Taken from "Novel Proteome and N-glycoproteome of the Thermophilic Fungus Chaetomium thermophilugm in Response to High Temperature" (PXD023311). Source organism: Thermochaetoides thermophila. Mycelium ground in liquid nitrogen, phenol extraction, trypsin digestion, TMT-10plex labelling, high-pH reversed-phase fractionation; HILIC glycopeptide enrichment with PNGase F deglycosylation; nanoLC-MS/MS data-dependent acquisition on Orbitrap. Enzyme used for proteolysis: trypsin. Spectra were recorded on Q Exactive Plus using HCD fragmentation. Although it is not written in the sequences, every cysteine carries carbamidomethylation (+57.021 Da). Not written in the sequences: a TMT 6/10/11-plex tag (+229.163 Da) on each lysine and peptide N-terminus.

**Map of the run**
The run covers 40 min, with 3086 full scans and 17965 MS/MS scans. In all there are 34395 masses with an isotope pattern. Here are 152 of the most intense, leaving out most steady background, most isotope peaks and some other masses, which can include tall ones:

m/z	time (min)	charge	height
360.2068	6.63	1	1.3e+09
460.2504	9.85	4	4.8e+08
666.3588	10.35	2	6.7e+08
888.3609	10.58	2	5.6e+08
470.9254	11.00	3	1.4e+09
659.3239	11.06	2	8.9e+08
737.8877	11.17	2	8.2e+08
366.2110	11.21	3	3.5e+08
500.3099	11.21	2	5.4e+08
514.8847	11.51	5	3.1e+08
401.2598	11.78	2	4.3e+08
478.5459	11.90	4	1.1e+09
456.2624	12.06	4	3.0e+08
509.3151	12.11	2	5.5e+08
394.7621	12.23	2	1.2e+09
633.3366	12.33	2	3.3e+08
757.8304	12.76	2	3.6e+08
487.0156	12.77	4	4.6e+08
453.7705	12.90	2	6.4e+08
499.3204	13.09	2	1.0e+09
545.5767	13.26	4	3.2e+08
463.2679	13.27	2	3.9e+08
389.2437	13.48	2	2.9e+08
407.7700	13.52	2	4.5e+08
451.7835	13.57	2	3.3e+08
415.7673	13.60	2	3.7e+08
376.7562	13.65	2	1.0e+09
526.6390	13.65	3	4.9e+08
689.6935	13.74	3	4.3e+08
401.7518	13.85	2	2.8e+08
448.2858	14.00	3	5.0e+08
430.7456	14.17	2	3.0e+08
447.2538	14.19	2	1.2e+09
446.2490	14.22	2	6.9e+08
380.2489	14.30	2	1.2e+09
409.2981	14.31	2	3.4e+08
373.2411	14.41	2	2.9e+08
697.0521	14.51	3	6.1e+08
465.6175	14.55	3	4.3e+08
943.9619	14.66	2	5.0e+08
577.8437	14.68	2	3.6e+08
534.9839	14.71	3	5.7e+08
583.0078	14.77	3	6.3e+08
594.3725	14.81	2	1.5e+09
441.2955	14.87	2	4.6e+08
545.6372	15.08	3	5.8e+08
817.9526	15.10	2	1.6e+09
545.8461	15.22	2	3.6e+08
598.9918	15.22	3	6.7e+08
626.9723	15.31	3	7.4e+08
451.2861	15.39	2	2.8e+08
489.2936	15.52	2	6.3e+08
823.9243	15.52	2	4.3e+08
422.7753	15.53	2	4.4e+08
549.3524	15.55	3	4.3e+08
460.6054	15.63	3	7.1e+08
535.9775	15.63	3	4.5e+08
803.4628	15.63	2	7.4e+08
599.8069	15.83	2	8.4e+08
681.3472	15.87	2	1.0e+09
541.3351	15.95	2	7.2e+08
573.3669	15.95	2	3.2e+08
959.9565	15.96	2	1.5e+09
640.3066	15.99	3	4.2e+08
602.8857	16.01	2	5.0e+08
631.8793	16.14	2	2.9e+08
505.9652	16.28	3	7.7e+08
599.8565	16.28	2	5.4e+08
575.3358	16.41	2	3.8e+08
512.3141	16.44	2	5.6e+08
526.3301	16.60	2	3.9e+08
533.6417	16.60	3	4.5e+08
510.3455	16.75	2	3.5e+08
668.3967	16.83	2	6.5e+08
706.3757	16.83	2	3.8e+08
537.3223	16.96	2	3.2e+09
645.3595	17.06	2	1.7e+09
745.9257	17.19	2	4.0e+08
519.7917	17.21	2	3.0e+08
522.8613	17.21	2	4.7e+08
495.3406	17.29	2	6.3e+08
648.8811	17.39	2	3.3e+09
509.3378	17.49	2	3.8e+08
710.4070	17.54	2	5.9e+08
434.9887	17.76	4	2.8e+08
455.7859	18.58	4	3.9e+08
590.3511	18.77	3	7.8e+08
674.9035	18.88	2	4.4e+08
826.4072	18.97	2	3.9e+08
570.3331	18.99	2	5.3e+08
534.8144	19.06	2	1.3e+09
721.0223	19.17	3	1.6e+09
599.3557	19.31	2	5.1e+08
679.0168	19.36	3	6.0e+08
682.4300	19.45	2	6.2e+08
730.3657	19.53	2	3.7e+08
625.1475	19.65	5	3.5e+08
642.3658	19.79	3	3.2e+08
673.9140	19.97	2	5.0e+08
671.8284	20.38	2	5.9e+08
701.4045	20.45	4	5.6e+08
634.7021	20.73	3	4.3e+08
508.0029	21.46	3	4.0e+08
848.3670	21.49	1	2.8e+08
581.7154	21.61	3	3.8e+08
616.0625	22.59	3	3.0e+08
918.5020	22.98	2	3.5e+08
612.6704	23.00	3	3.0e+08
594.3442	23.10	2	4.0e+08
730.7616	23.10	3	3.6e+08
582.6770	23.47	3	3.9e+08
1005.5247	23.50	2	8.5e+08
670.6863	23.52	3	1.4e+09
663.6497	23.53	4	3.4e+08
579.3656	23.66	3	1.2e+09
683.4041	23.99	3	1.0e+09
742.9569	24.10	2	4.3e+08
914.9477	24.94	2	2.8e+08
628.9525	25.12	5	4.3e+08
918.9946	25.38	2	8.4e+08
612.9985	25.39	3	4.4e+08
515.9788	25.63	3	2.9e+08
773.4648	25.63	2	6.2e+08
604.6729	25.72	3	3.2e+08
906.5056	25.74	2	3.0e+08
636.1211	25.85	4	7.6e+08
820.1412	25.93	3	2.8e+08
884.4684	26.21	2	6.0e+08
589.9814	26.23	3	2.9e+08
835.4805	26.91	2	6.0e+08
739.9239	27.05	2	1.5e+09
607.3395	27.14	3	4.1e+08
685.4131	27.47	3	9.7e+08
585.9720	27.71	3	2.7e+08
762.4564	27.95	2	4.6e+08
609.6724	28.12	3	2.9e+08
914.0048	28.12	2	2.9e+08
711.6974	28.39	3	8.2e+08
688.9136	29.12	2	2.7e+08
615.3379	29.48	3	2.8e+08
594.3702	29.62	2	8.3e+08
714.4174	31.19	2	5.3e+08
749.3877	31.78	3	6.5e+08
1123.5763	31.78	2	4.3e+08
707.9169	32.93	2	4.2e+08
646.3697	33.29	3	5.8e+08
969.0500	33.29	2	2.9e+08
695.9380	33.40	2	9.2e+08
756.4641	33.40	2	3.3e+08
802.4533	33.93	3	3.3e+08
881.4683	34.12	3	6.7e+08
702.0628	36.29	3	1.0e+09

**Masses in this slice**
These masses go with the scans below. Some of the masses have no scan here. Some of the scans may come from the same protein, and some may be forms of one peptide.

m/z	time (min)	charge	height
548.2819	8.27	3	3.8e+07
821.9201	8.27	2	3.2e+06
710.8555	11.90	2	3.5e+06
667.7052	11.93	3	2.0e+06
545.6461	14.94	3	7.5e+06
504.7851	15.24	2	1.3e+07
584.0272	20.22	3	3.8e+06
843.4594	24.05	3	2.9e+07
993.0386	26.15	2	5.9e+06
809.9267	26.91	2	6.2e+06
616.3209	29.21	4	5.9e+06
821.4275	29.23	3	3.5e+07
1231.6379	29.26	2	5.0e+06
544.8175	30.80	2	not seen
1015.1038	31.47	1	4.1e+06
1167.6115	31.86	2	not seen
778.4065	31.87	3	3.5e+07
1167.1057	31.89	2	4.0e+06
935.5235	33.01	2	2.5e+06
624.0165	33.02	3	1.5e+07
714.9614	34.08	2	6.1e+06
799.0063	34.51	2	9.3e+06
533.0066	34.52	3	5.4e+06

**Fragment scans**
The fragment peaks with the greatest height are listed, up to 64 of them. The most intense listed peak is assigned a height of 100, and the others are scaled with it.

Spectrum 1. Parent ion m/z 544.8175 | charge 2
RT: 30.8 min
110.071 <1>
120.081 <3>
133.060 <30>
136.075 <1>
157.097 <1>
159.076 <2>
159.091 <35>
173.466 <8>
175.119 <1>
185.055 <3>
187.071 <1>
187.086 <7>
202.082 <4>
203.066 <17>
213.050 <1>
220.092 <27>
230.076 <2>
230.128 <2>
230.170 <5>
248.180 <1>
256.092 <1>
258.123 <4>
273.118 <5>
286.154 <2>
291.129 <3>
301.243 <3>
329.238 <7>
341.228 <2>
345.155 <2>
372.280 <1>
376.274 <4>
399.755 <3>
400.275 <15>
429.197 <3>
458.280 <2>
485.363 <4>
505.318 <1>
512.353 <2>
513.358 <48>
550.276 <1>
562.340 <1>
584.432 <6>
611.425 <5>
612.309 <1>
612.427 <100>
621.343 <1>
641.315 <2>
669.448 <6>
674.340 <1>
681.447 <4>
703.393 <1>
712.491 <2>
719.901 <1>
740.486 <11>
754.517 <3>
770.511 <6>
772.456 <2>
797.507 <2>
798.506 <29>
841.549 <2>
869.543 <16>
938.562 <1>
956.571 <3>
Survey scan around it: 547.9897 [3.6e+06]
Plausible peptides:
  VALVWASN | 0.99
Protein: 3-hydroxyacyl-CoA dehydrogenase-like protein (CTHT_0034930, G0S6H4, Chaetomium thermophilum)
Interpreted peaks: 133.06: y1, 220.09: y2, 291.13: y3, 329.24: b1, 400.28: b2, 513.36: b3, 612.43: b4, 798.51: b5, 869.54: b6, 956.57: b7, 202.08: y2-18, 203.07: y2-17, 273.12: y3-18, 938.56: b7-18, 301.24: a1, 372.28: a2, 485.36: a3, 584.43: a4, 770.51: a5, 841.55: a6, 159.08: int. AS, 230.13: int. WA-28, 258.12: int. WA, 286.15: int. VW, 345.16: int. WAS, 159.09: imm W, 230.17: tag ion

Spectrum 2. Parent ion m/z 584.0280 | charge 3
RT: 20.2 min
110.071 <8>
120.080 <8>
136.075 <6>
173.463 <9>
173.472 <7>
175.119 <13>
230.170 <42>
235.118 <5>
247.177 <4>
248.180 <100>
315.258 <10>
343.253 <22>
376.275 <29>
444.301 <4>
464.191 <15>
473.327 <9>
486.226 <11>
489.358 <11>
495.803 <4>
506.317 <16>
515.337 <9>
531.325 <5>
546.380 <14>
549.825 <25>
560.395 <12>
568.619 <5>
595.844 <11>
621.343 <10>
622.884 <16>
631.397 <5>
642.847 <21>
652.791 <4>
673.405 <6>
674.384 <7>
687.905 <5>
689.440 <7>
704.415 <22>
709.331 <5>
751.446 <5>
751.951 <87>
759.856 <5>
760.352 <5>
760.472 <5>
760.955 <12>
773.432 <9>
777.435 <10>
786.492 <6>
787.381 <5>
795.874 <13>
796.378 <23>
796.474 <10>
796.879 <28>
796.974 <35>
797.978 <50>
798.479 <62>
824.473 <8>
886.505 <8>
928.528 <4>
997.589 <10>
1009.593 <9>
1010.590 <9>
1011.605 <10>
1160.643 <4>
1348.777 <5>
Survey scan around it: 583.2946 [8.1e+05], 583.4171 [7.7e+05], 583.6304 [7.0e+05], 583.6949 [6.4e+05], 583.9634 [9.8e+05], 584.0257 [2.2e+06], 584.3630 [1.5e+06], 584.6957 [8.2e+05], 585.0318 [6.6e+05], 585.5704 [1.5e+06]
Plausible peptides: no confident match

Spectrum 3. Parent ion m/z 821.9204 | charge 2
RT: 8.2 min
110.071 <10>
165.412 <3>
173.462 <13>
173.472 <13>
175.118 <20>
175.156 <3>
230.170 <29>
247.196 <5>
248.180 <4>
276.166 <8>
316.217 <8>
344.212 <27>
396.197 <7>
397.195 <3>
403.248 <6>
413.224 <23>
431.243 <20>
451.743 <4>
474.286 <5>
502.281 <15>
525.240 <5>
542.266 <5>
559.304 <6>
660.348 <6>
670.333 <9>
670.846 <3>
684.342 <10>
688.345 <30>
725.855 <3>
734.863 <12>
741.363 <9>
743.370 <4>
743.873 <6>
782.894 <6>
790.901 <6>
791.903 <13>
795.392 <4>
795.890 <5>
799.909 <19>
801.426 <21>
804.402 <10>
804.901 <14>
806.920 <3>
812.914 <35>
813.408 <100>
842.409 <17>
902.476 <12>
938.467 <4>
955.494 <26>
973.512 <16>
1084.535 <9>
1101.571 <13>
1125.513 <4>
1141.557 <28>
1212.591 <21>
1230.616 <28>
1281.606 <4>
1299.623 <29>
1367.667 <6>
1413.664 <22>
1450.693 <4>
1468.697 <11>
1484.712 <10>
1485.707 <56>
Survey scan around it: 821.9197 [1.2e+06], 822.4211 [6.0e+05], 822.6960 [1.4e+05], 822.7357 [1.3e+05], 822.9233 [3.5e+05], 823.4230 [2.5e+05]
Plausible peptides:
  NSAGEITAQEHTR | 0.99
Protein: 3-hydroxyacyl-CoA dehydrogenase-like protein (CTHT_0034930, G0S6H4, Chaetomium thermophilum)
Interpreted peaks: 175.12: y1, 276.17: y2, 413.22: y3, 542.27: y4, 741.36: y6, 842.41: y7, 955.49: y8, 1084.54: y9, 1141.56: y10, 1212.59: y11, 1299.62: y12, 344.21: b1, 431.24: b2, 502.28: b3, 559.30: b4, 688.35: b5, 801.43: b6, 902.48: b7, 973.51: b8, 1101.57: b9, 1230.62: b10, 1367.67: b11, 684.34: b11^2+, 734.86: b12^2+, 396.20: y3-17, 525.24: y4-17, 938.47: y8-17, 1281.61: y12-18, 725.86: b12-18^2+, 316.22: a1, 403.25: a2, 474.29: a3, 660.35: a5, 812.91: precursor-18^2+, 813.41: precursor-17^2+, 110.07: imm H, 230.17: tag ion

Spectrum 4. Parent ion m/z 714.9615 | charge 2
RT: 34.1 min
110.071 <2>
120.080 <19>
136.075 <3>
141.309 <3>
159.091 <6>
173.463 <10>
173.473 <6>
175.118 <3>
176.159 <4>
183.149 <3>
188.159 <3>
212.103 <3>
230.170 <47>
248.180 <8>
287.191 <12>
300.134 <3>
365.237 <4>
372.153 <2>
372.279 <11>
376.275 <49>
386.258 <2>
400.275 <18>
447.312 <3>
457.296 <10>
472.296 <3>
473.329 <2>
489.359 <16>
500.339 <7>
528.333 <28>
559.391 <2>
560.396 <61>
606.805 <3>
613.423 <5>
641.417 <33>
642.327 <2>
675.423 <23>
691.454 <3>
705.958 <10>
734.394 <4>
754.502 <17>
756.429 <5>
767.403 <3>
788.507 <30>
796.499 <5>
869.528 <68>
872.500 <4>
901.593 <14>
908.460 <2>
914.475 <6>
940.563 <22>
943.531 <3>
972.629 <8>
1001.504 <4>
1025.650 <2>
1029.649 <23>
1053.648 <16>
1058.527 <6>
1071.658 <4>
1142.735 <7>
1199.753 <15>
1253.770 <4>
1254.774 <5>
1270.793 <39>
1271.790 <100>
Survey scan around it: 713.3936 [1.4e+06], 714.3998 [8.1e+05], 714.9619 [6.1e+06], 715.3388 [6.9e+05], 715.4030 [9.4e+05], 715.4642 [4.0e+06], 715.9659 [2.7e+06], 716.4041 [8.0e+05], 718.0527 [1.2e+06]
Plausible peptides:
  GLGAIIDALK | 0.99
Protein: Plasma membrane ATPase (CTHT_0008510, G0S027, Chaetomium thermophilum)
Interpreted peaks: 376.28: y1, 489.36: y2, 560.40: y3, 675.42: y4, 788.51: y5, 901.59: y6, 972.63: y7, 1029.65: y8, 1142.74: y9, 287.19: b1, 400.28: b2, 457.30: b3, 528.33: b4, 641.42: b5, 754.50: b6, 869.53: b7, 940.56: b8, 1053.65: b9, 372.28: a2, 500.34: a4, 613.42: a5, 1025.65: a9, 705.96: precursor-18^2+, 230.17: tag ion

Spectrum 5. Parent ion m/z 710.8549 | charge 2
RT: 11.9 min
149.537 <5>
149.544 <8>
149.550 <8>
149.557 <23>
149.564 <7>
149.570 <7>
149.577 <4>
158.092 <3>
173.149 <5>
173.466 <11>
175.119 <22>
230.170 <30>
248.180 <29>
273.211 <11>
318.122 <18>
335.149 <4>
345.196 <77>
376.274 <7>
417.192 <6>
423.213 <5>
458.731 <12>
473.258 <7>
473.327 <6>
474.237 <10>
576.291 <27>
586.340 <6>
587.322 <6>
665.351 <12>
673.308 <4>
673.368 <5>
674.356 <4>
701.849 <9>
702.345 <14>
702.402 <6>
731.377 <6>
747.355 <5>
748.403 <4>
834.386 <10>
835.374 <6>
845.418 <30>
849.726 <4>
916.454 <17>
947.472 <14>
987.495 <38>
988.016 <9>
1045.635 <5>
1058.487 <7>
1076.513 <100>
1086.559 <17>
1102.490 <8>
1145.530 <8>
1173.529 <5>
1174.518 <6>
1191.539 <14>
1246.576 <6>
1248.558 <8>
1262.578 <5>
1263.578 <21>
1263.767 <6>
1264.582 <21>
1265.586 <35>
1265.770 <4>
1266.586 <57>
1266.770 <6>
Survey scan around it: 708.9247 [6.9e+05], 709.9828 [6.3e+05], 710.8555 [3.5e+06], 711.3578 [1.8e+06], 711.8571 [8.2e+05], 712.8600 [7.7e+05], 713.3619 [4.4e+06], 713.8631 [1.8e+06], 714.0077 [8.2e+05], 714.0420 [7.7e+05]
Plausible peptides: none found

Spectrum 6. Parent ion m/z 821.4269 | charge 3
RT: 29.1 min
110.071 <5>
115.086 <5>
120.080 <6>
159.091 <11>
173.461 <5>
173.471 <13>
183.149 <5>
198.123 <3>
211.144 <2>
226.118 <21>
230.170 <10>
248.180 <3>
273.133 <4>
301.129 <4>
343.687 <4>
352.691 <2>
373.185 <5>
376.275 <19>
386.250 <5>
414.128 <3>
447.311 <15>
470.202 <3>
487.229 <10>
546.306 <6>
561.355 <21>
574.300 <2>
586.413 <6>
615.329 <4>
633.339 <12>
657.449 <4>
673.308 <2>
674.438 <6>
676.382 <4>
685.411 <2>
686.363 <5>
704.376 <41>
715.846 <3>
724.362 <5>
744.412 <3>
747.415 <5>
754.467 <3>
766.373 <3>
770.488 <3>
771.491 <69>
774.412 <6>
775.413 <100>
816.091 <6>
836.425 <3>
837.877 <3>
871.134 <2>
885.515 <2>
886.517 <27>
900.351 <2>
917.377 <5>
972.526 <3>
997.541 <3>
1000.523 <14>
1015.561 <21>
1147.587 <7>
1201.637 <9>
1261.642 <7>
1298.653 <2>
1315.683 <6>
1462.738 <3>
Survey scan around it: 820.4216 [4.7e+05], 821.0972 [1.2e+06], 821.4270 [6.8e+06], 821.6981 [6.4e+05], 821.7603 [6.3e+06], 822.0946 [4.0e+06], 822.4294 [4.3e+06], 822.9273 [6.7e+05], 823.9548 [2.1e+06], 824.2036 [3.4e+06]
Plausible peptides:
  ASSASAAPQFNWEDPLNAK | 0.99
Protein: glutaryl-CoA dehydrogenase (ETF) (CTHT_0016680, G0S2B8, Chaetomium thermophilum)
Interpreted peaks: 376.28: y1, 447.31: y2, 561.36: y3, 674.44: y4, 771.49: y5, 386.25: y5^2+, 886.52: y6, 1015.56: y7, 1201.64: y8, 1315.68: y9, 1462.74: y10, 546.31: b4, 633.34: b5, 704.38: b6, 775.41: b7, 1000.52: b9, 1147.59: b10, 1261.64: b11, 754.47: y5-17, 997.54: y7-18, 1298.65: y9-17, 615.33: b5-18, 686.36: b6-18, 676.38: a6, 747.42: a7, 972.53: a9, 183.15: int. PL-28, 198.12: int. PQ-28, 211.14: int. PL, 226.12: int. PQ, 273.13: int. NW-28, 301.13: int. NW, 373.19: int. PQF, 487.23: int. PQFN, 673.31: int. PQFNW, 120.08: imm F, 159.09: imm W, 230.17: tag ion

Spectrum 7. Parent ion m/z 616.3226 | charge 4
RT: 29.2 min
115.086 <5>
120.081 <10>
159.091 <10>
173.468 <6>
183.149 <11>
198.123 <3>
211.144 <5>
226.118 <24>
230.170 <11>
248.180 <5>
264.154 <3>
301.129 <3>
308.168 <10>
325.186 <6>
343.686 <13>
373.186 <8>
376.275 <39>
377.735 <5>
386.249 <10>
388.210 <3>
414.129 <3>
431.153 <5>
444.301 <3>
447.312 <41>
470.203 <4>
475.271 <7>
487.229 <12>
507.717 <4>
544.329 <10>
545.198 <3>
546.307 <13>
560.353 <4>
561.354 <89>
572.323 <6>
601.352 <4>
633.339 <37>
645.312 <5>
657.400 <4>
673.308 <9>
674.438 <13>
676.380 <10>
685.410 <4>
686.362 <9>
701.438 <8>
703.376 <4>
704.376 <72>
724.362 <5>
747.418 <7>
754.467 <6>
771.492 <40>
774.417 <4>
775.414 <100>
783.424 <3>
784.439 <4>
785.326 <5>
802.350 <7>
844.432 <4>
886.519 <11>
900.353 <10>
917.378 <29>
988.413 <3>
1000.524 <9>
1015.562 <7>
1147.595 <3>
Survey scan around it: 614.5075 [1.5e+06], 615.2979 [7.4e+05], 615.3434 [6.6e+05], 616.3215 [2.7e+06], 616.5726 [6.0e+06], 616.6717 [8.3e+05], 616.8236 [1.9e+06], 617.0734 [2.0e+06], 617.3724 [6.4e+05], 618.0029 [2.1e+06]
Same neutral mass as scan 6, at another charge and at about the same time. The peaks in common include that scan's y1, y2, y3, y4, y5, y5^2+, y6 and y7.
Plausible peptides:
  ASSASAAPQFNWEDPLNAK | 0.99
Protein: glutaryl-CoA dehydrogenase (ETF) (CTHT_0016680, G0S2B8, Chaetomium thermophilum)
Interpreted peaks: 376.28: y1, 447.31: y2, 561.35: y3, 674.44: y4, 771.49: y5, 386.25: y5^2+, 886.52: y6, 1015.56: y7, 844.43: y12^2+, 475.27: b3, 546.31: b4, 633.34: b5, 704.38: b6, 775.41: b7, 1000.52: b9, 1147.60: b10, 544.33: y3-17, 754.47: y5-17, 377.74: y5-17^2+, 686.36: b6-18, 676.38: a6, 747.42: a7, 183.15: int. PL-28, 198.12: int. PQ-28, 211.14: int. PL, 226.12: int. PQ, 301.13: int. NW, 325.19: int. PLN, 373.19: int. PQF, 431.15: int. WED, 487.23: int. PQFN, 545.20: int. NWED, 673.31: int. PQFNW, 802.35: int. PQFNWE, 120.08: imm F, 159.09: imm W, 230.17: tag ion

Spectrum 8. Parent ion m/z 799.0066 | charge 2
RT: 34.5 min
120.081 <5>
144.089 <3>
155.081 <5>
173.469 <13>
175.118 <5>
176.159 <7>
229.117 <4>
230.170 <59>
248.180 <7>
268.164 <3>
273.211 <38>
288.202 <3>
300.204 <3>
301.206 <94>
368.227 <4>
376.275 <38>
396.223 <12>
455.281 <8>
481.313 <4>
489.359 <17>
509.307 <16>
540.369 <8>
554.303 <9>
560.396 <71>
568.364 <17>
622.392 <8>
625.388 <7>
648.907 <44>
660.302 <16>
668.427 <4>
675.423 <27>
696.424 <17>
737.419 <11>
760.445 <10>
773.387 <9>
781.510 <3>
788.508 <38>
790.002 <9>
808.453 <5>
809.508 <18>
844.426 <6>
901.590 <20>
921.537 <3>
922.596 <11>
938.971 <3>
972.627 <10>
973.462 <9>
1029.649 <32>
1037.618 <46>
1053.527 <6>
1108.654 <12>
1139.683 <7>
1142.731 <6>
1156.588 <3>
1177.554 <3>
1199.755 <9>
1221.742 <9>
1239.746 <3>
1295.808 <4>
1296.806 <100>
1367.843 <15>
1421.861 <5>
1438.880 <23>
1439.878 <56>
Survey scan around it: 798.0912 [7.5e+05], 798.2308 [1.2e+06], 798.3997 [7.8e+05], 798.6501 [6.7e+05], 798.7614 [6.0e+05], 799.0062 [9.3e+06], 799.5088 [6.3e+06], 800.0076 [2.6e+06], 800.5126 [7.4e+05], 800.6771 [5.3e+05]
Compared with scan 4, this peptide measures about 168.09 Da heavier. Shared peaks include scan 4's y2, y3, y4, y5, y6, y7, y8 and y9. Shifted by that mass: scan 4's b1 to 455.28 (b3 here), b2 to 568.36 (b4 here), b3 to 625.39 (b5 here), b4 to 696.42 (b6 here), b5 to 809.51 (b7 here).
Plausible peptides:
  APGLGAIIDALK | 0.99
Protein: Plasma membrane ATPase (CTHT_0008510, G0S027, Chaetomium thermophilum)
Interpreted peaks: 376.28: y1, 489.36: y2, 560.40: y3, 675.42: y4, 788.51: y5, 901.59: y6, 972.63: y7, 1029.65: y8, 1142.73: y9, 1199.76: y10, 1296.81: y11, 648.91: y11^2+, 301.21: b1, 455.28: b3, 568.36: b4, 625.39: b5, 696.42: b6, 809.51: b7, 922.60: b8, 1037.62: b9, 1108.65: b10, 1221.74: b11, 273.21: a1, 540.37: a4, 668.43: a6, 781.51: a7, 790.00: precursor-18^2+, 155.08: int. PG, 229.12: int. ID, 268.16: int. PGL, 396.22: int. PGLGA, 509.31: int. PGLGAI, 230.17: tag ion

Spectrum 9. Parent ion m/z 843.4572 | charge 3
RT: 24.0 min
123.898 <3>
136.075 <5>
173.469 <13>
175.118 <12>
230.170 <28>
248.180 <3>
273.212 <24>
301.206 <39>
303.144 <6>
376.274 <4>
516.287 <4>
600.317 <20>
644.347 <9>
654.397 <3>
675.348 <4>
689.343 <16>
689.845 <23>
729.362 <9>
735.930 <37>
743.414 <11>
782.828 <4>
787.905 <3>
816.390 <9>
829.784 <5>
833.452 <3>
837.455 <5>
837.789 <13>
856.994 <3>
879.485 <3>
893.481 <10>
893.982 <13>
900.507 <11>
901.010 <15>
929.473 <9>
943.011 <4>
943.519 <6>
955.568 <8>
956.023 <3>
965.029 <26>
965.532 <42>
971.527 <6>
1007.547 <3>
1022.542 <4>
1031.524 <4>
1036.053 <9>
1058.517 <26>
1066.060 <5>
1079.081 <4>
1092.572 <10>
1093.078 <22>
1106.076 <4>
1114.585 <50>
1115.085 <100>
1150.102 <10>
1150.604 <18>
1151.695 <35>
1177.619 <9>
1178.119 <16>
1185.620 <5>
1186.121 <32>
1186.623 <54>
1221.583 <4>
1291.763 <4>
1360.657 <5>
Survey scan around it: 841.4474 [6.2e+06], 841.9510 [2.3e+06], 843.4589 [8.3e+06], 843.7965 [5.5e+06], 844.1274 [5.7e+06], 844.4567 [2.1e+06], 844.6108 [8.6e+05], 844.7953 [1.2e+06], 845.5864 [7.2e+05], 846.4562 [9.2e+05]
Plausible peptides:
  APSDESLEYRPVLVVGAGNIGR | 0.99
Protein: 3-hydroxyacyl-CoA dehydrogenase-like protein (CTHT_0034930, G0S6H4, Chaetomium thermophilum)
Interpreted peaks: 175.12: y1, 516.29: y5, 644.35: y7, 743.41: y8, 955.57: y10, 1151.70: y12, 654.40: y13^2+, 735.93: y14^2+, 856.99: y16^2+, 900.51: y17^2+, 965.03: y18^2+, 1022.54: y19^2+, 1066.06: y20^2+, 1114.59: y21^2+, 301.21: b1, 600.32: b4, 729.36: b5, 816.39: b6, 929.47: b7, 1058.52: b8, 1221.58: b9, 689.34: b10^2+, 893.48: b14^2+, 943.01: b15^2+, 971.53: b16^2+, 1092.57: b19^2+, 1177.62: b21^2+, 956.02: y18-18^2+, 1106.08: y21-17^2+, 1360.66: b10-17, 273.21: a1, 837.46: precursor-18^3+, 837.79: precursor-17^3+, 136.08: imm Y, 230.17: tag ion, 689.85: b10^2+ M+1, 893.98: b14^2+ M+1, 901.01: y17^2+ M+1, 943.52: b15^2+ M+1, 965.53: y18^2+ M+1, 1093.08: b19^2+ M+1, 1115.09: y21^2+ M+1, 1178.12: b21^2+ M+1

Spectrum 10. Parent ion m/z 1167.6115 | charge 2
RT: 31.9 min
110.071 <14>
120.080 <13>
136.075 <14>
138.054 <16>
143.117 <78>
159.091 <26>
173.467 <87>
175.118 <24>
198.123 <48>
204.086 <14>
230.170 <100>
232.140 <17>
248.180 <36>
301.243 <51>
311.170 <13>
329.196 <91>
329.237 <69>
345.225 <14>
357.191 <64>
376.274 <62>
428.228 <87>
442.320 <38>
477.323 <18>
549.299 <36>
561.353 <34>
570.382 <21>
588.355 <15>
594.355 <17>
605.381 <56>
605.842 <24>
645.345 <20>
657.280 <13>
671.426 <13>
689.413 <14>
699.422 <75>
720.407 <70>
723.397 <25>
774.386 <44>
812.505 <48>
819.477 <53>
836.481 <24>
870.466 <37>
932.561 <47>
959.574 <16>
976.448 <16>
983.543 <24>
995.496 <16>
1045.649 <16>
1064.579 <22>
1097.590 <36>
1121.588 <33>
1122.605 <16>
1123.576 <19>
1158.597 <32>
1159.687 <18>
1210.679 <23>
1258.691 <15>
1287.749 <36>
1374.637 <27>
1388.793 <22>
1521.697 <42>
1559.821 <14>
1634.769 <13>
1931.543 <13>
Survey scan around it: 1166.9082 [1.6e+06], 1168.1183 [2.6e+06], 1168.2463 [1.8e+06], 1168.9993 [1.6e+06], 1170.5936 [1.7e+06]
Plausible peptides:
  VLQEIFGGNAVSDEYHIGR selected as M+1 | 0.99
Protein: glutaryl-CoA dehydrogenase (ETF) (CTHT_0016680, G0S2B8, Chaetomium thermophilum)
Interpreted peaks: 175.12: y1, 232.14: y2, 345.23: y3, 645.35: y5, 774.39: y6, 976.45: y8, 1374.64: y13, 1521.70: y14, 329.24: b1, 442.32: b2, 570.38: b3, 699.42: b4, 812.51: b5, 959.57: b6, 1258.69: b10, 1559.82: b13, 301.24: a1, 671.43: a4, 1158.60: precursor-17^2+, 110.07: imm H, 120.08: imm F, 136.08: imm Y, 230.17: tag ion

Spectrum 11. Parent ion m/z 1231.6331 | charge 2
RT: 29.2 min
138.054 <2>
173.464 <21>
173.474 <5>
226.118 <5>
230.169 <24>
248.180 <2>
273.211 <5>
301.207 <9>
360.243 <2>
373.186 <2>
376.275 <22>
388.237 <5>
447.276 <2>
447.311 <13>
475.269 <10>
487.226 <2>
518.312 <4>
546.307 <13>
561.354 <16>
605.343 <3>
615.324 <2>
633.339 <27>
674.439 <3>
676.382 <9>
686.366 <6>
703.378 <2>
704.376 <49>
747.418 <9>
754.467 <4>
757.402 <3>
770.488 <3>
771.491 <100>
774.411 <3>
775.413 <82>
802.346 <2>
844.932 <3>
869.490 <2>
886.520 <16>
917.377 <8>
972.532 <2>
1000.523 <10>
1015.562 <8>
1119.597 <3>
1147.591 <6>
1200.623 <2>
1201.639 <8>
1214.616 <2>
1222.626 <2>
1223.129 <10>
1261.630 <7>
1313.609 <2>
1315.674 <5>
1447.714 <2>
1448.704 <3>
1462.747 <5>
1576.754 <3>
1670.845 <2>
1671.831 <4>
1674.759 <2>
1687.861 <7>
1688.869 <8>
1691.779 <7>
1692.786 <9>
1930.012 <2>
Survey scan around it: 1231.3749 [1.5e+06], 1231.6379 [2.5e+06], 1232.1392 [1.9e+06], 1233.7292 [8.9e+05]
The same neutral mass as scan 6, at another charge and at about the same time. Shared peaks include that scan's y3, y4, y5, y6, y7, y8, y9 and y10.
Plausible peptides:
  ASSASAAPQFNWEDPLNAK | 0.99
Protein: glutaryl-CoA dehydrogenase (ETF) (CTHT_0016680, G0S2B8, Chaetomium thermophilum)
Interpreted peaks: 376.28: y1, 447.31: y2, 561.35: y3, 674.44: y4, 771.49: y5, 886.52: y6, 1015.56: y7, 1201.64: y8, 1315.67: y9, 1462.75: y10, 1687.86: y12, 301.21: b1, 388.24: b2, 475.27: b3, 546.31: b4, 633.34: b5, 704.38: b6, 775.41: b7, 1000.52: b9, 1147.59: b10, 1261.63: b11, 1447.71: b12, 1576.75: b13, 1691.78: b14, 754.47: y5-17, 869.49: y6-17, 1670.85: y12-17, 615.32: b5-18, 686.37: b6-18, 757.40: b7-18, 1674.76: b14-17, 273.21: a1, 360.24: a2, 447.28: a3, 518.31: a4, 605.34: a5, 676.38: a6, 747.42: a7, 972.53: a9, 1119.60: a10, 1222.63: precursor-18^2+, 1223.13: precursor-17^2+, 226.12: int. PQ, 373.19: int. PQF, 487.23: int. PQFN, 802.35: int. PQFNWE, 230.17: tag ion, 1688.87: y12 M+1, 1692.79: b14 M+1

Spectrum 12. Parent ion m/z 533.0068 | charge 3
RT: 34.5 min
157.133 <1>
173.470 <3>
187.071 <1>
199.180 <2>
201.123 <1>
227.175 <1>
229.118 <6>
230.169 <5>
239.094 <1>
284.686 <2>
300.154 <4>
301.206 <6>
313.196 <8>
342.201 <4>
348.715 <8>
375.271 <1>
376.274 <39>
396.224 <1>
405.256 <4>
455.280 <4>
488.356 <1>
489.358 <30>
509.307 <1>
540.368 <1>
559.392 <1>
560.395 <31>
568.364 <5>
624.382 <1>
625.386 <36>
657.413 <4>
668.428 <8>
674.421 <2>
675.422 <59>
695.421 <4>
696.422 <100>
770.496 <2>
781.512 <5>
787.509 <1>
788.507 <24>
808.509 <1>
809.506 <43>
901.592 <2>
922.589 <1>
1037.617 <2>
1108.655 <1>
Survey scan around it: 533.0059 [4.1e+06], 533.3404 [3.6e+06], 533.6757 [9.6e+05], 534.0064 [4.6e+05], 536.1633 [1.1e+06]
Same neutral mass as scan 8, in a different charge state and at about the same time. Shared peaks include scan 8's b9, b10, y1, y2, y3, y4, y5 and y6.
Plausible peptides:
  APGLGAIIDALK | 0.99
Protein: Plasma membrane ATPase (CTHT_0008510, G0S027, Chaetomium thermophilum)
Interpreted peaks: 376.27: y1, 489.36: y2, 560.40: y3, 675.42: y4, 788.51: y5, 901.59: y6, 301.21: b1, 455.28: b3, 568.36: b4, 625.39: b5, 696.42: b6, 809.51: b7, 922.59: b8, 1037.62: b9, 1108.66: b10, 657.41: y4-18, 770.50: y5-18, 540.37: a4, 668.43: a6, 781.51: a7, 187.07: int. DA, 199.18: int. II-28, 201.12: int. ID-28, 227.18: int. II, 229.12: int. ID, 300.15: int. IDA, 342.20: int. IID, 396.22: int. PGLGA, 509.31: int. PGLGAI, 230.17: tag ion

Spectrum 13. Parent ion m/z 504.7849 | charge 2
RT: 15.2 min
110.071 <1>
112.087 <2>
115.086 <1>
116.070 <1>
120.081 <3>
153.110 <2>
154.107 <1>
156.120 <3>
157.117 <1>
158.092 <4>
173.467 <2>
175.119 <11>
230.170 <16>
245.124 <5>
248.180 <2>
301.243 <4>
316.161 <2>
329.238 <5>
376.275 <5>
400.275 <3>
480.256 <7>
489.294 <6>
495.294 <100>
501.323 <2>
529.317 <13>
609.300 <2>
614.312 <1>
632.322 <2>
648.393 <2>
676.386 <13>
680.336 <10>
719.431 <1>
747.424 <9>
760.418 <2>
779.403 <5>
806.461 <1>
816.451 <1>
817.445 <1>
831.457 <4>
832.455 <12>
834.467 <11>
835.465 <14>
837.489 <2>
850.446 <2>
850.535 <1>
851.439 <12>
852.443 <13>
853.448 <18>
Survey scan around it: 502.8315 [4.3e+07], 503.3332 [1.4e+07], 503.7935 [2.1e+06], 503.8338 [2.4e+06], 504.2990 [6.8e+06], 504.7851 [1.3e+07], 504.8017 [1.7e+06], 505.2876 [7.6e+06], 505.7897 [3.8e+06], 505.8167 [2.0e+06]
Plausible peptides:
  VAEFASR | 0.99
Protein: Plasma membrane ATPase (CTHT_0008510, G0S027, Chaetomium thermophilum)
Interpreted peaks: 175.12: y1, 480.26: y4, 609.30: y5, 680.34: y6, 329.24: b1, 400.28: b2, 529.32: b3, 676.39: b4, 747.42: b5, 158.09: y1-17, 245.12: y2-17, 316.16: y3-17, 816.45: b6-18, 301.24: a1, 501.32: a3, 648.39: a4, 719.43: a5, 112.09: imm R-17, 120.08: imm F, 230.17: tag ion

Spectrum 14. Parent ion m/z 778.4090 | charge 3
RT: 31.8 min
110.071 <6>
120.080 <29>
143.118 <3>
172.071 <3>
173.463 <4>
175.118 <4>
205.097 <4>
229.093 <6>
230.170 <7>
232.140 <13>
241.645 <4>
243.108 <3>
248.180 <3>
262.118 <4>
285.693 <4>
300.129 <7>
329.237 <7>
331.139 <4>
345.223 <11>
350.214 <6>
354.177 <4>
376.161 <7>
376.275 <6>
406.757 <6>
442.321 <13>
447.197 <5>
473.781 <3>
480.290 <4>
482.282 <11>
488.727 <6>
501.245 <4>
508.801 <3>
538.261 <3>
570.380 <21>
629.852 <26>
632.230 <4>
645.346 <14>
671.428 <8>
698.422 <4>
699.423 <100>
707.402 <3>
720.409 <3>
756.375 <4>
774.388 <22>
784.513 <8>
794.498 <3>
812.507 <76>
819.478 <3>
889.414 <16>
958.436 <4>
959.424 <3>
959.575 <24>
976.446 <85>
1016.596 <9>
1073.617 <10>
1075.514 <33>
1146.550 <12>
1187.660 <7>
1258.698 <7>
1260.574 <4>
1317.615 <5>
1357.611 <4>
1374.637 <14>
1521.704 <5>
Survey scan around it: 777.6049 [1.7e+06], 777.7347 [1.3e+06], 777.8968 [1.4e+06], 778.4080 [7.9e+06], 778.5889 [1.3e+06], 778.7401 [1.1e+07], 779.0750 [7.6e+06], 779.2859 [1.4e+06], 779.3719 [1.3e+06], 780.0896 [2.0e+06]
Plausible peptides:
  VLQEIFGGNAVSDEYHIGR | 0.99
Protein: glutaryl-CoA dehydrogenase (ETF) (CTHT_0016680, G0S2B8, Chaetomium thermophilum)
Interpreted peaks: 175.12: y1, 232.14: y2, 345.22: y3, 482.28: y4, 241.65: y4^2+, 645.35: y5, 774.39: y6, 889.41: y7, 976.45: y8, 488.73: y8^2+, 1075.51: y9, 538.26: y9^2+, 1146.55: y10, 1317.62: y12, 1374.64: y13, 1521.70: y14, 329.24: b1, 442.32: b2, 570.38: b3, 699.42: b4, 812.51: b5, 959.58: b6, 1016.60: b7, 1073.62: b8, 1187.66: b9, 1258.70: b10, 756.38: y6-18, 958.44: y8-18, 959.42: y8-17, 1357.61: y13-17, 794.50: b5-18, 671.43: a4, 784.51: a5, 172.07: int. GN, 205.10: int. FG, 229.09: int. GGN, 243.11: int. GNA, 262.12: int. FGG, 300.13: int. GGNA, 376.16: int. FGGN, 110.07: imm H, 120.08: imm F, 230.17: tag ion

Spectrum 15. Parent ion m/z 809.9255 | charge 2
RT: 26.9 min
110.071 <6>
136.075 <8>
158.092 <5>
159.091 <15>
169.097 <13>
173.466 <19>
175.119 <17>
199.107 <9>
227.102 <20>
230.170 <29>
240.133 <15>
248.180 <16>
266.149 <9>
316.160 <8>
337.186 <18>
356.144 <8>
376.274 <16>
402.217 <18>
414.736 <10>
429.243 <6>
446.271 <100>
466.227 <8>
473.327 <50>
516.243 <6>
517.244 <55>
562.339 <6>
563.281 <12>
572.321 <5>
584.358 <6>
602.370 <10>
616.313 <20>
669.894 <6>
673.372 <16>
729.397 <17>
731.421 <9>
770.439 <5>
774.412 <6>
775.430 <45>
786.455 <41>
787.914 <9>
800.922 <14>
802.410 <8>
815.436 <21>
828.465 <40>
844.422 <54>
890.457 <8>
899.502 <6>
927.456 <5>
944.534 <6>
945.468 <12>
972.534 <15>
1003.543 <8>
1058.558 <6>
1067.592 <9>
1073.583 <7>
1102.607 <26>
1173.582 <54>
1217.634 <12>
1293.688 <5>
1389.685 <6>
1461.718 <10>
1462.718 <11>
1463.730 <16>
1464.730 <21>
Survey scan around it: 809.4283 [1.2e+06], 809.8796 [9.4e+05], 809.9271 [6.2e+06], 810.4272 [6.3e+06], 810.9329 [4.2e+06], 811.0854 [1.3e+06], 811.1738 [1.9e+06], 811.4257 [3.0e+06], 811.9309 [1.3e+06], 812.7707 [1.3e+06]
Plausible peptides:
  GDDVLDTIDLGTR | 0.99
Protein: FHA domain-containing protein (CTHT_0017490, G0S2J9, Chaetomium thermophilum)
Interpreted peaks: 175.12: y1, 446.27: y4, 775.43: y7, 890.46: y8, 1003.54: y9, 1102.61: y10, 1217.63: y11, 402.22: b2, 517.24: b3, 616.31: b4, 729.40: b5, 844.42: b6, 945.47: b7, 1058.56: b8, 1173.58: b9, 158.09: y1-17, 316.16: y3-17, 429.24: y4-17, 927.46: b7-18, 800.92: precursor-18^2+, 230.17: tag ion

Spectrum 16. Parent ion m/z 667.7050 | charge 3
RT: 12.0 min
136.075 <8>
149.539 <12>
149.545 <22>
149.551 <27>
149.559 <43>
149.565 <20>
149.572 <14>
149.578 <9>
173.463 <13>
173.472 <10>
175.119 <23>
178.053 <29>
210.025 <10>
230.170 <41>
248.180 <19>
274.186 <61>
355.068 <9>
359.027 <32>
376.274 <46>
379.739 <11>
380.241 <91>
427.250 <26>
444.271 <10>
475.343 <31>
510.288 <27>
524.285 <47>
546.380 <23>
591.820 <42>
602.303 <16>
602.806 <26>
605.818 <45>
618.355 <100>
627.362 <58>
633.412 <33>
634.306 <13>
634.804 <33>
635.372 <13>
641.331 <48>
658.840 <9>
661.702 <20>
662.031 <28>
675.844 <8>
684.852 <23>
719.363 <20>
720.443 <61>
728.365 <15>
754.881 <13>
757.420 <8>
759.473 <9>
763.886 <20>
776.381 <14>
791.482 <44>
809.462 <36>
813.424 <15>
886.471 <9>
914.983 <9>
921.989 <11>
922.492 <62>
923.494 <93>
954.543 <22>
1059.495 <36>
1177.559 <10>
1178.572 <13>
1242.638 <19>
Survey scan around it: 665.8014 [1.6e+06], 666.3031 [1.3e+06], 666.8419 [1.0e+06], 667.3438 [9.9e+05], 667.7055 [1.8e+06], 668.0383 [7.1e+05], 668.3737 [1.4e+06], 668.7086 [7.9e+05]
Plausible peptides:
  KGDQCYASSAVK | 0.99
Protein: Plasma membrane ATPase (CTHT_0008510, G0S027, Chaetomium thermophilum)
Interpreted peaks: 376.27: y1, 475.34: y2, 546.38: y3, 633.41: y4, 720.44: y5, 791.48: y6, 954.54: y7, 1242.64: y9, 759.47: b3, 380.24: b3^2+, 444.27: b4^2+, 524.29: b5^2+, 605.82: b6^2+, 641.33: b7^2+, 684.85: b8^2+, 728.37: b9^2+, 763.89: b10^2+, 813.42: b11^2+, 675.84: b8-18^2+, 719.36: b9-18^2+, 754.88: b10-18^2+, 661.70: precursor-18^3+, 662.03: precursor-17^3+, 136.08: imm Y, 230.17: tag ion

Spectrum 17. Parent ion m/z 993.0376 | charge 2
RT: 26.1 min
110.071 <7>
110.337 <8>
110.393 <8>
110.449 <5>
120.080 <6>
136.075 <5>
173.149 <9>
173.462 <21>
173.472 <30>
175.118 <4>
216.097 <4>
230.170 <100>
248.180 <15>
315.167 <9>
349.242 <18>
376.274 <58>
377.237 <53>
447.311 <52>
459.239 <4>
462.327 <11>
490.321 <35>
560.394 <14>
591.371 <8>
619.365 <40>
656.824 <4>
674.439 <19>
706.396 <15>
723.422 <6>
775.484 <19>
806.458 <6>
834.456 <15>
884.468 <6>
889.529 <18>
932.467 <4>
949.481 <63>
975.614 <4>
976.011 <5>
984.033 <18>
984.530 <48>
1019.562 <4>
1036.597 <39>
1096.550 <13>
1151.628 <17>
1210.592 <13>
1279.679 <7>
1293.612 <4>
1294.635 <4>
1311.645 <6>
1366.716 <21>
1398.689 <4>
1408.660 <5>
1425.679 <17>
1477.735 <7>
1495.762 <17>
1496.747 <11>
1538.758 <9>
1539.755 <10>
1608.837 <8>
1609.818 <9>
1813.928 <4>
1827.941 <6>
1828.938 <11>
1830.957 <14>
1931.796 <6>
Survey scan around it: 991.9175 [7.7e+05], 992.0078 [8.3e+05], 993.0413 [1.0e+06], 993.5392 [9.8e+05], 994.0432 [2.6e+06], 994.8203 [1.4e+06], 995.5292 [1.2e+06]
Plausible peptides:
  FIESQDFNTNIAK | 0.99
Protein: Serine/threonine-protein phosphatase 2A 56 kDa regulatory subunit (CTHT_0061290, G0SF98, Chaetomium thermophilum)
Interpreted peaks: 376.27: y1, 447.31: y2, 560.39: y3, 674.44: y4, 775.48: y5, 889.53: y6, 1036.60: y7, 1151.63: y8, 1279.68: y9, 1366.72: y10, 1495.76: y11, 1608.84: y12, 377.24: b1, 490.32: b2, 619.37: b3, 706.40: b4, 834.46: b5, 949.48: b6, 1096.55: b7, 1210.59: b8, 1311.65: b9, 1425.68: b10, 1538.76: b11, 1609.82: b12, 1019.56: y7-17, 1477.74: y11-18, 1408.66: b10-17, 349.24: a1, 462.33: a2, 591.37: a3, 806.46: a5, 984.03: precursor-18^2+, 984.53: precursor-17^2+, 216.10: int. SQ, 120.08: imm F, 230.17: tag ion, 1539.76: b11 M+1

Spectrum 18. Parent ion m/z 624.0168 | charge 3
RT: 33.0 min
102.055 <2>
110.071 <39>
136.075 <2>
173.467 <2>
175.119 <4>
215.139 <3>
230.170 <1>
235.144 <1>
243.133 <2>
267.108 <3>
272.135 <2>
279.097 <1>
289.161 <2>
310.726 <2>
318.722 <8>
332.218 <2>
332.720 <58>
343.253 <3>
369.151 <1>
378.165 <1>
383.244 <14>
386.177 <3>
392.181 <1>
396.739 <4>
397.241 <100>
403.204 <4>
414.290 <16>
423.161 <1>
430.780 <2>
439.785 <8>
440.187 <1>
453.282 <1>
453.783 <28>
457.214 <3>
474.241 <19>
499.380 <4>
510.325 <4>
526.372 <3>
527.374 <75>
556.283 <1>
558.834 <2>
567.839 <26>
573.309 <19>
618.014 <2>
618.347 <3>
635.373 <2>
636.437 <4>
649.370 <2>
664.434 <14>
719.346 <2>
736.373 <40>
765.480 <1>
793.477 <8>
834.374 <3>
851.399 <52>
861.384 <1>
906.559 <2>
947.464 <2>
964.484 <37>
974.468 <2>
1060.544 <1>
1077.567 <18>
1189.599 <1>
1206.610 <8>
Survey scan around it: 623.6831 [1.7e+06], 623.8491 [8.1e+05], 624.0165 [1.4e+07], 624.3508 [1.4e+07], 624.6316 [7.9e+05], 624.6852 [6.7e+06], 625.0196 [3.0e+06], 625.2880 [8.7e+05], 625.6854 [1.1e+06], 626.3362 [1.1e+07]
Plausible peptides:
  LALHELLDYVANNR | 0.99
Protein: Serine/threonine-protein phosphatase 2A 56 kDa regulatory subunit (CTHT_0061290, G0SF98, Chaetomium thermophilum)
Interpreted peaks: 175.12: y1, 289.16: y2, 403.20: y3, 474.24: y4, 573.31: y5, 736.37: y6, 851.40: y7, 964.48: y8, 1077.57: y9, 1206.61: y10, 343.25: b1, 414.29: b2, 527.37: b3, 664.43: b4, 332.72: b4^2+, 793.48: b5, 397.24: b5^2+, 906.56: b6, 453.78: b6^2+, 510.33: b7^2+, 567.84: b8^2+, 649.37: b9^2+, 272.14: y2-17, 386.18: y3-17, 457.21: y4-17, 556.28: y5-17, 719.35: y6-17, 834.37: y7-17, 947.46: y8-17, 1060.54: y9-17, 558.83: b8-18^2+, 499.38: a3, 636.44: a4, 765.48: a5, 618.01: precursor-18^3+, 618.35: precursor-17^3+, 215.14: int. EL-28, 243.13: int. EL, 267.11: int. HE, 279.10: int. DY, 378.17: int. DYV, 392.18: int. LDY, 102.06: imm E, 110.07: imm H, 136.08: imm Y, 230.17: tag ion

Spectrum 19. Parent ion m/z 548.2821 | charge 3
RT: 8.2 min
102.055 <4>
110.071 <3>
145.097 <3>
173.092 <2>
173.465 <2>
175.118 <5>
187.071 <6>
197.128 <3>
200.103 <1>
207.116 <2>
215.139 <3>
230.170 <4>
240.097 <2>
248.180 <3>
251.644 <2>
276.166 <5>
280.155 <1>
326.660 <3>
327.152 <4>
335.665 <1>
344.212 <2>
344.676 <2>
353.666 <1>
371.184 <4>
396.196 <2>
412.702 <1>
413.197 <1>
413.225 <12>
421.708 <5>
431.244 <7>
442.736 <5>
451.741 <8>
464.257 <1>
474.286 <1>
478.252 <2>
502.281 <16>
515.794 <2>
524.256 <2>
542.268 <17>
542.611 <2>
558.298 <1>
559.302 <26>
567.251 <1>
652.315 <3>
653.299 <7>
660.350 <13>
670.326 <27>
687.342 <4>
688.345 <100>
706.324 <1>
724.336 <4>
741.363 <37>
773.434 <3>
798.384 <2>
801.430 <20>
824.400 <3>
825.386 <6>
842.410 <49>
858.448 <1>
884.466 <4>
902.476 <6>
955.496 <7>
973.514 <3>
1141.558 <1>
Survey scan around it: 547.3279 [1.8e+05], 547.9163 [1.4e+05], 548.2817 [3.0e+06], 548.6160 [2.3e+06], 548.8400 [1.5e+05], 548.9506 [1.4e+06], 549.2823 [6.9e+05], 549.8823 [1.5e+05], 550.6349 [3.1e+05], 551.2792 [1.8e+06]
The same neutral mass as scan 3, at another charge and at about the same time. The peaks in common include that scan's y1, y2, y3, y4, y6, y7, y8 and y10.
Plausible peptides:
  NSAGEITAQEHTR | 0.99
Protein: 3-hydroxyacyl-CoA dehydrogenase-like protein (CTHT_0034930, G0S6H4, Chaetomium thermophilum)
Interpreted peaks: 175.12: y1, 276.17: y2, 413.23: y3, 207.12: y3^2+, 542.27: y4, 670.33: y5, 335.67: y5^2+, 741.36: y6, 371.18: y6^2+, 842.41: y7, 421.71: y7^2+, 955.50: y8, 478.25: y8^2+, 1141.56: y10, 344.21: b1, 431.24: b2, 502.28: b3, 559.30: b4, 688.35: b5, 801.43: b6, 902.48: b7, 973.51: b8, 396.20: y3-17, 524.26: y4-18, 652.32: y5-18, 653.30: y5-17, 326.66: y5-18^2+, 327.15: y5-17^2+, 724.34: y6-17, 824.40: y7-18, 825.39: y7-17, 412.70: y7-18^2+, 413.20: y7-17^2+, 884.47: b7-18, 474.29: a3, 660.35: a5, 773.43: a6, 542.61: precursor-17^3+, 145.10: int. TA-28, 173.09: int. TA, 187.07: int. GE, 197.13: int. IT-18, 200.10: int. AQ, 215.14: int. IT, 102.06: imm E, 110.07: imm H, 230.17: tag ion

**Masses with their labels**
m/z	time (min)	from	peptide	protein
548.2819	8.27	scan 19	NSAGEITAQEHTR	3-hydroxyacyl-CoA dehydrogenase-like protein (G0S6H4)
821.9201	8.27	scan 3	NSAGEITAQEHTR	3-hydroxyacyl-CoA dehydrogenase-like protein (G0S6H4)
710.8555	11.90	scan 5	not assigned	-
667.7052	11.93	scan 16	KGDQCYASSAVK	Plasma membrane ATPase (G0S027)
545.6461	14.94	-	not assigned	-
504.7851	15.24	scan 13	VAEFASR	Plasma membrane ATPase (G0S027)
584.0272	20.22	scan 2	not assigned	-
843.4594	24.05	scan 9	APSDESLEYRPVLVVGAGNIGR	3-hydroxyacyl-CoA dehydrogenase-like protein (G0S6H4)
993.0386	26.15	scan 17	FIESQDFNTNIAK	Serine/threonine-protein phosphatase 2A 56 kDa regulatory subunit (G0SF98)
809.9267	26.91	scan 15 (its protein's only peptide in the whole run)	GDDVLDTIDLGTR	FHA domain-containing protein (G0S2J9) (rests on one peptide)
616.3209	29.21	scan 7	ASSASAAPQFNWEDPLNAK	glutaryl-CoA dehydrogenase (ETF) (G0S2B8)
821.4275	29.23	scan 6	ASSASAAPQFNWEDPLNAK	glutaryl-CoA dehydrogenase (ETF) (G0S2B8)
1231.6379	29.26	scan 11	ASSASAAPQFNWEDPLNAK	glutaryl-CoA dehydrogenase (ETF) (G0S2B8)
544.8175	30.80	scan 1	VALVWASN	3-hydroxyacyl-CoA dehydrogenase-like protein (G0S6H4)
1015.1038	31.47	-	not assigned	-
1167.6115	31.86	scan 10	VLQEIFGGNAVSDEYHIGR selected as M+1	glutaryl-CoA dehydrogenase (ETF) (G0S2B8)
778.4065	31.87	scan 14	VLQEIFGGNAVSDEYHIGR	glutaryl-CoA dehydrogenase (ETF) (G0S2B8)
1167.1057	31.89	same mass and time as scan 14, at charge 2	VLQEIFGGNAVSDEYHIGR	glutaryl-CoA dehydrogenase (ETF) (G0S2B8)
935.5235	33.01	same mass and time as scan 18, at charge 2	LALHELLDYVANNR	Serine/threonine-protein phosphatase 2A 56 kDa regulatory subunit (G0SF98)
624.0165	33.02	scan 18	LALHELLDYVANNR	Serine/threonine-protein phosphatase 2A 56 kDa regulatory subunit (G0SF98)
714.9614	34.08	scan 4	GLGAIIDALK	Plasma membrane ATPase (G0S027)
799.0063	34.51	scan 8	APGLGAIIDALK	Plasma membrane ATPase (G0S027)
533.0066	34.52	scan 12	APGLGAIIDALK	Plasma membrane ATPase (G0S027)

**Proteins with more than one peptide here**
- Scans 1, 3, 9 and 19: 3 peptides of 3-hydroxyacyl-CoA dehydrogenase-like protein (CTHT_0034930, G0S6H4, Chaetomium thermophilum). These scans cover residues 87-108, 110-117 and 175-187 of its 418 residues.
- Scans 4, 8, 12, 13 and 16: 4 peptides of Plasma membrane ATPase (CTHT_0008510, G0S027, Chaetomium thermophilum). These scans cover residues 238-249, 499-505 and 665-676 of its 917 residues.
- Scans 6, 7, 10, 11 and 14: 2 peptides of glutaryl-CoA dehydrogenase (ETF) (CTHT_0016680, G0S2B8, Chaetomium thermophilum). These scans cover residues 26-44 and 377-395 of its 428 residues.
- Scans 17 and 18: 2 peptides of Serine/threonine-protein phosphatase 2A 56 kDa regulatory subunit (CTHT_0061290, G0SF98, Chaetomium thermophilum). These scans cover residues 238-251 and 311-323 of its 696 residues.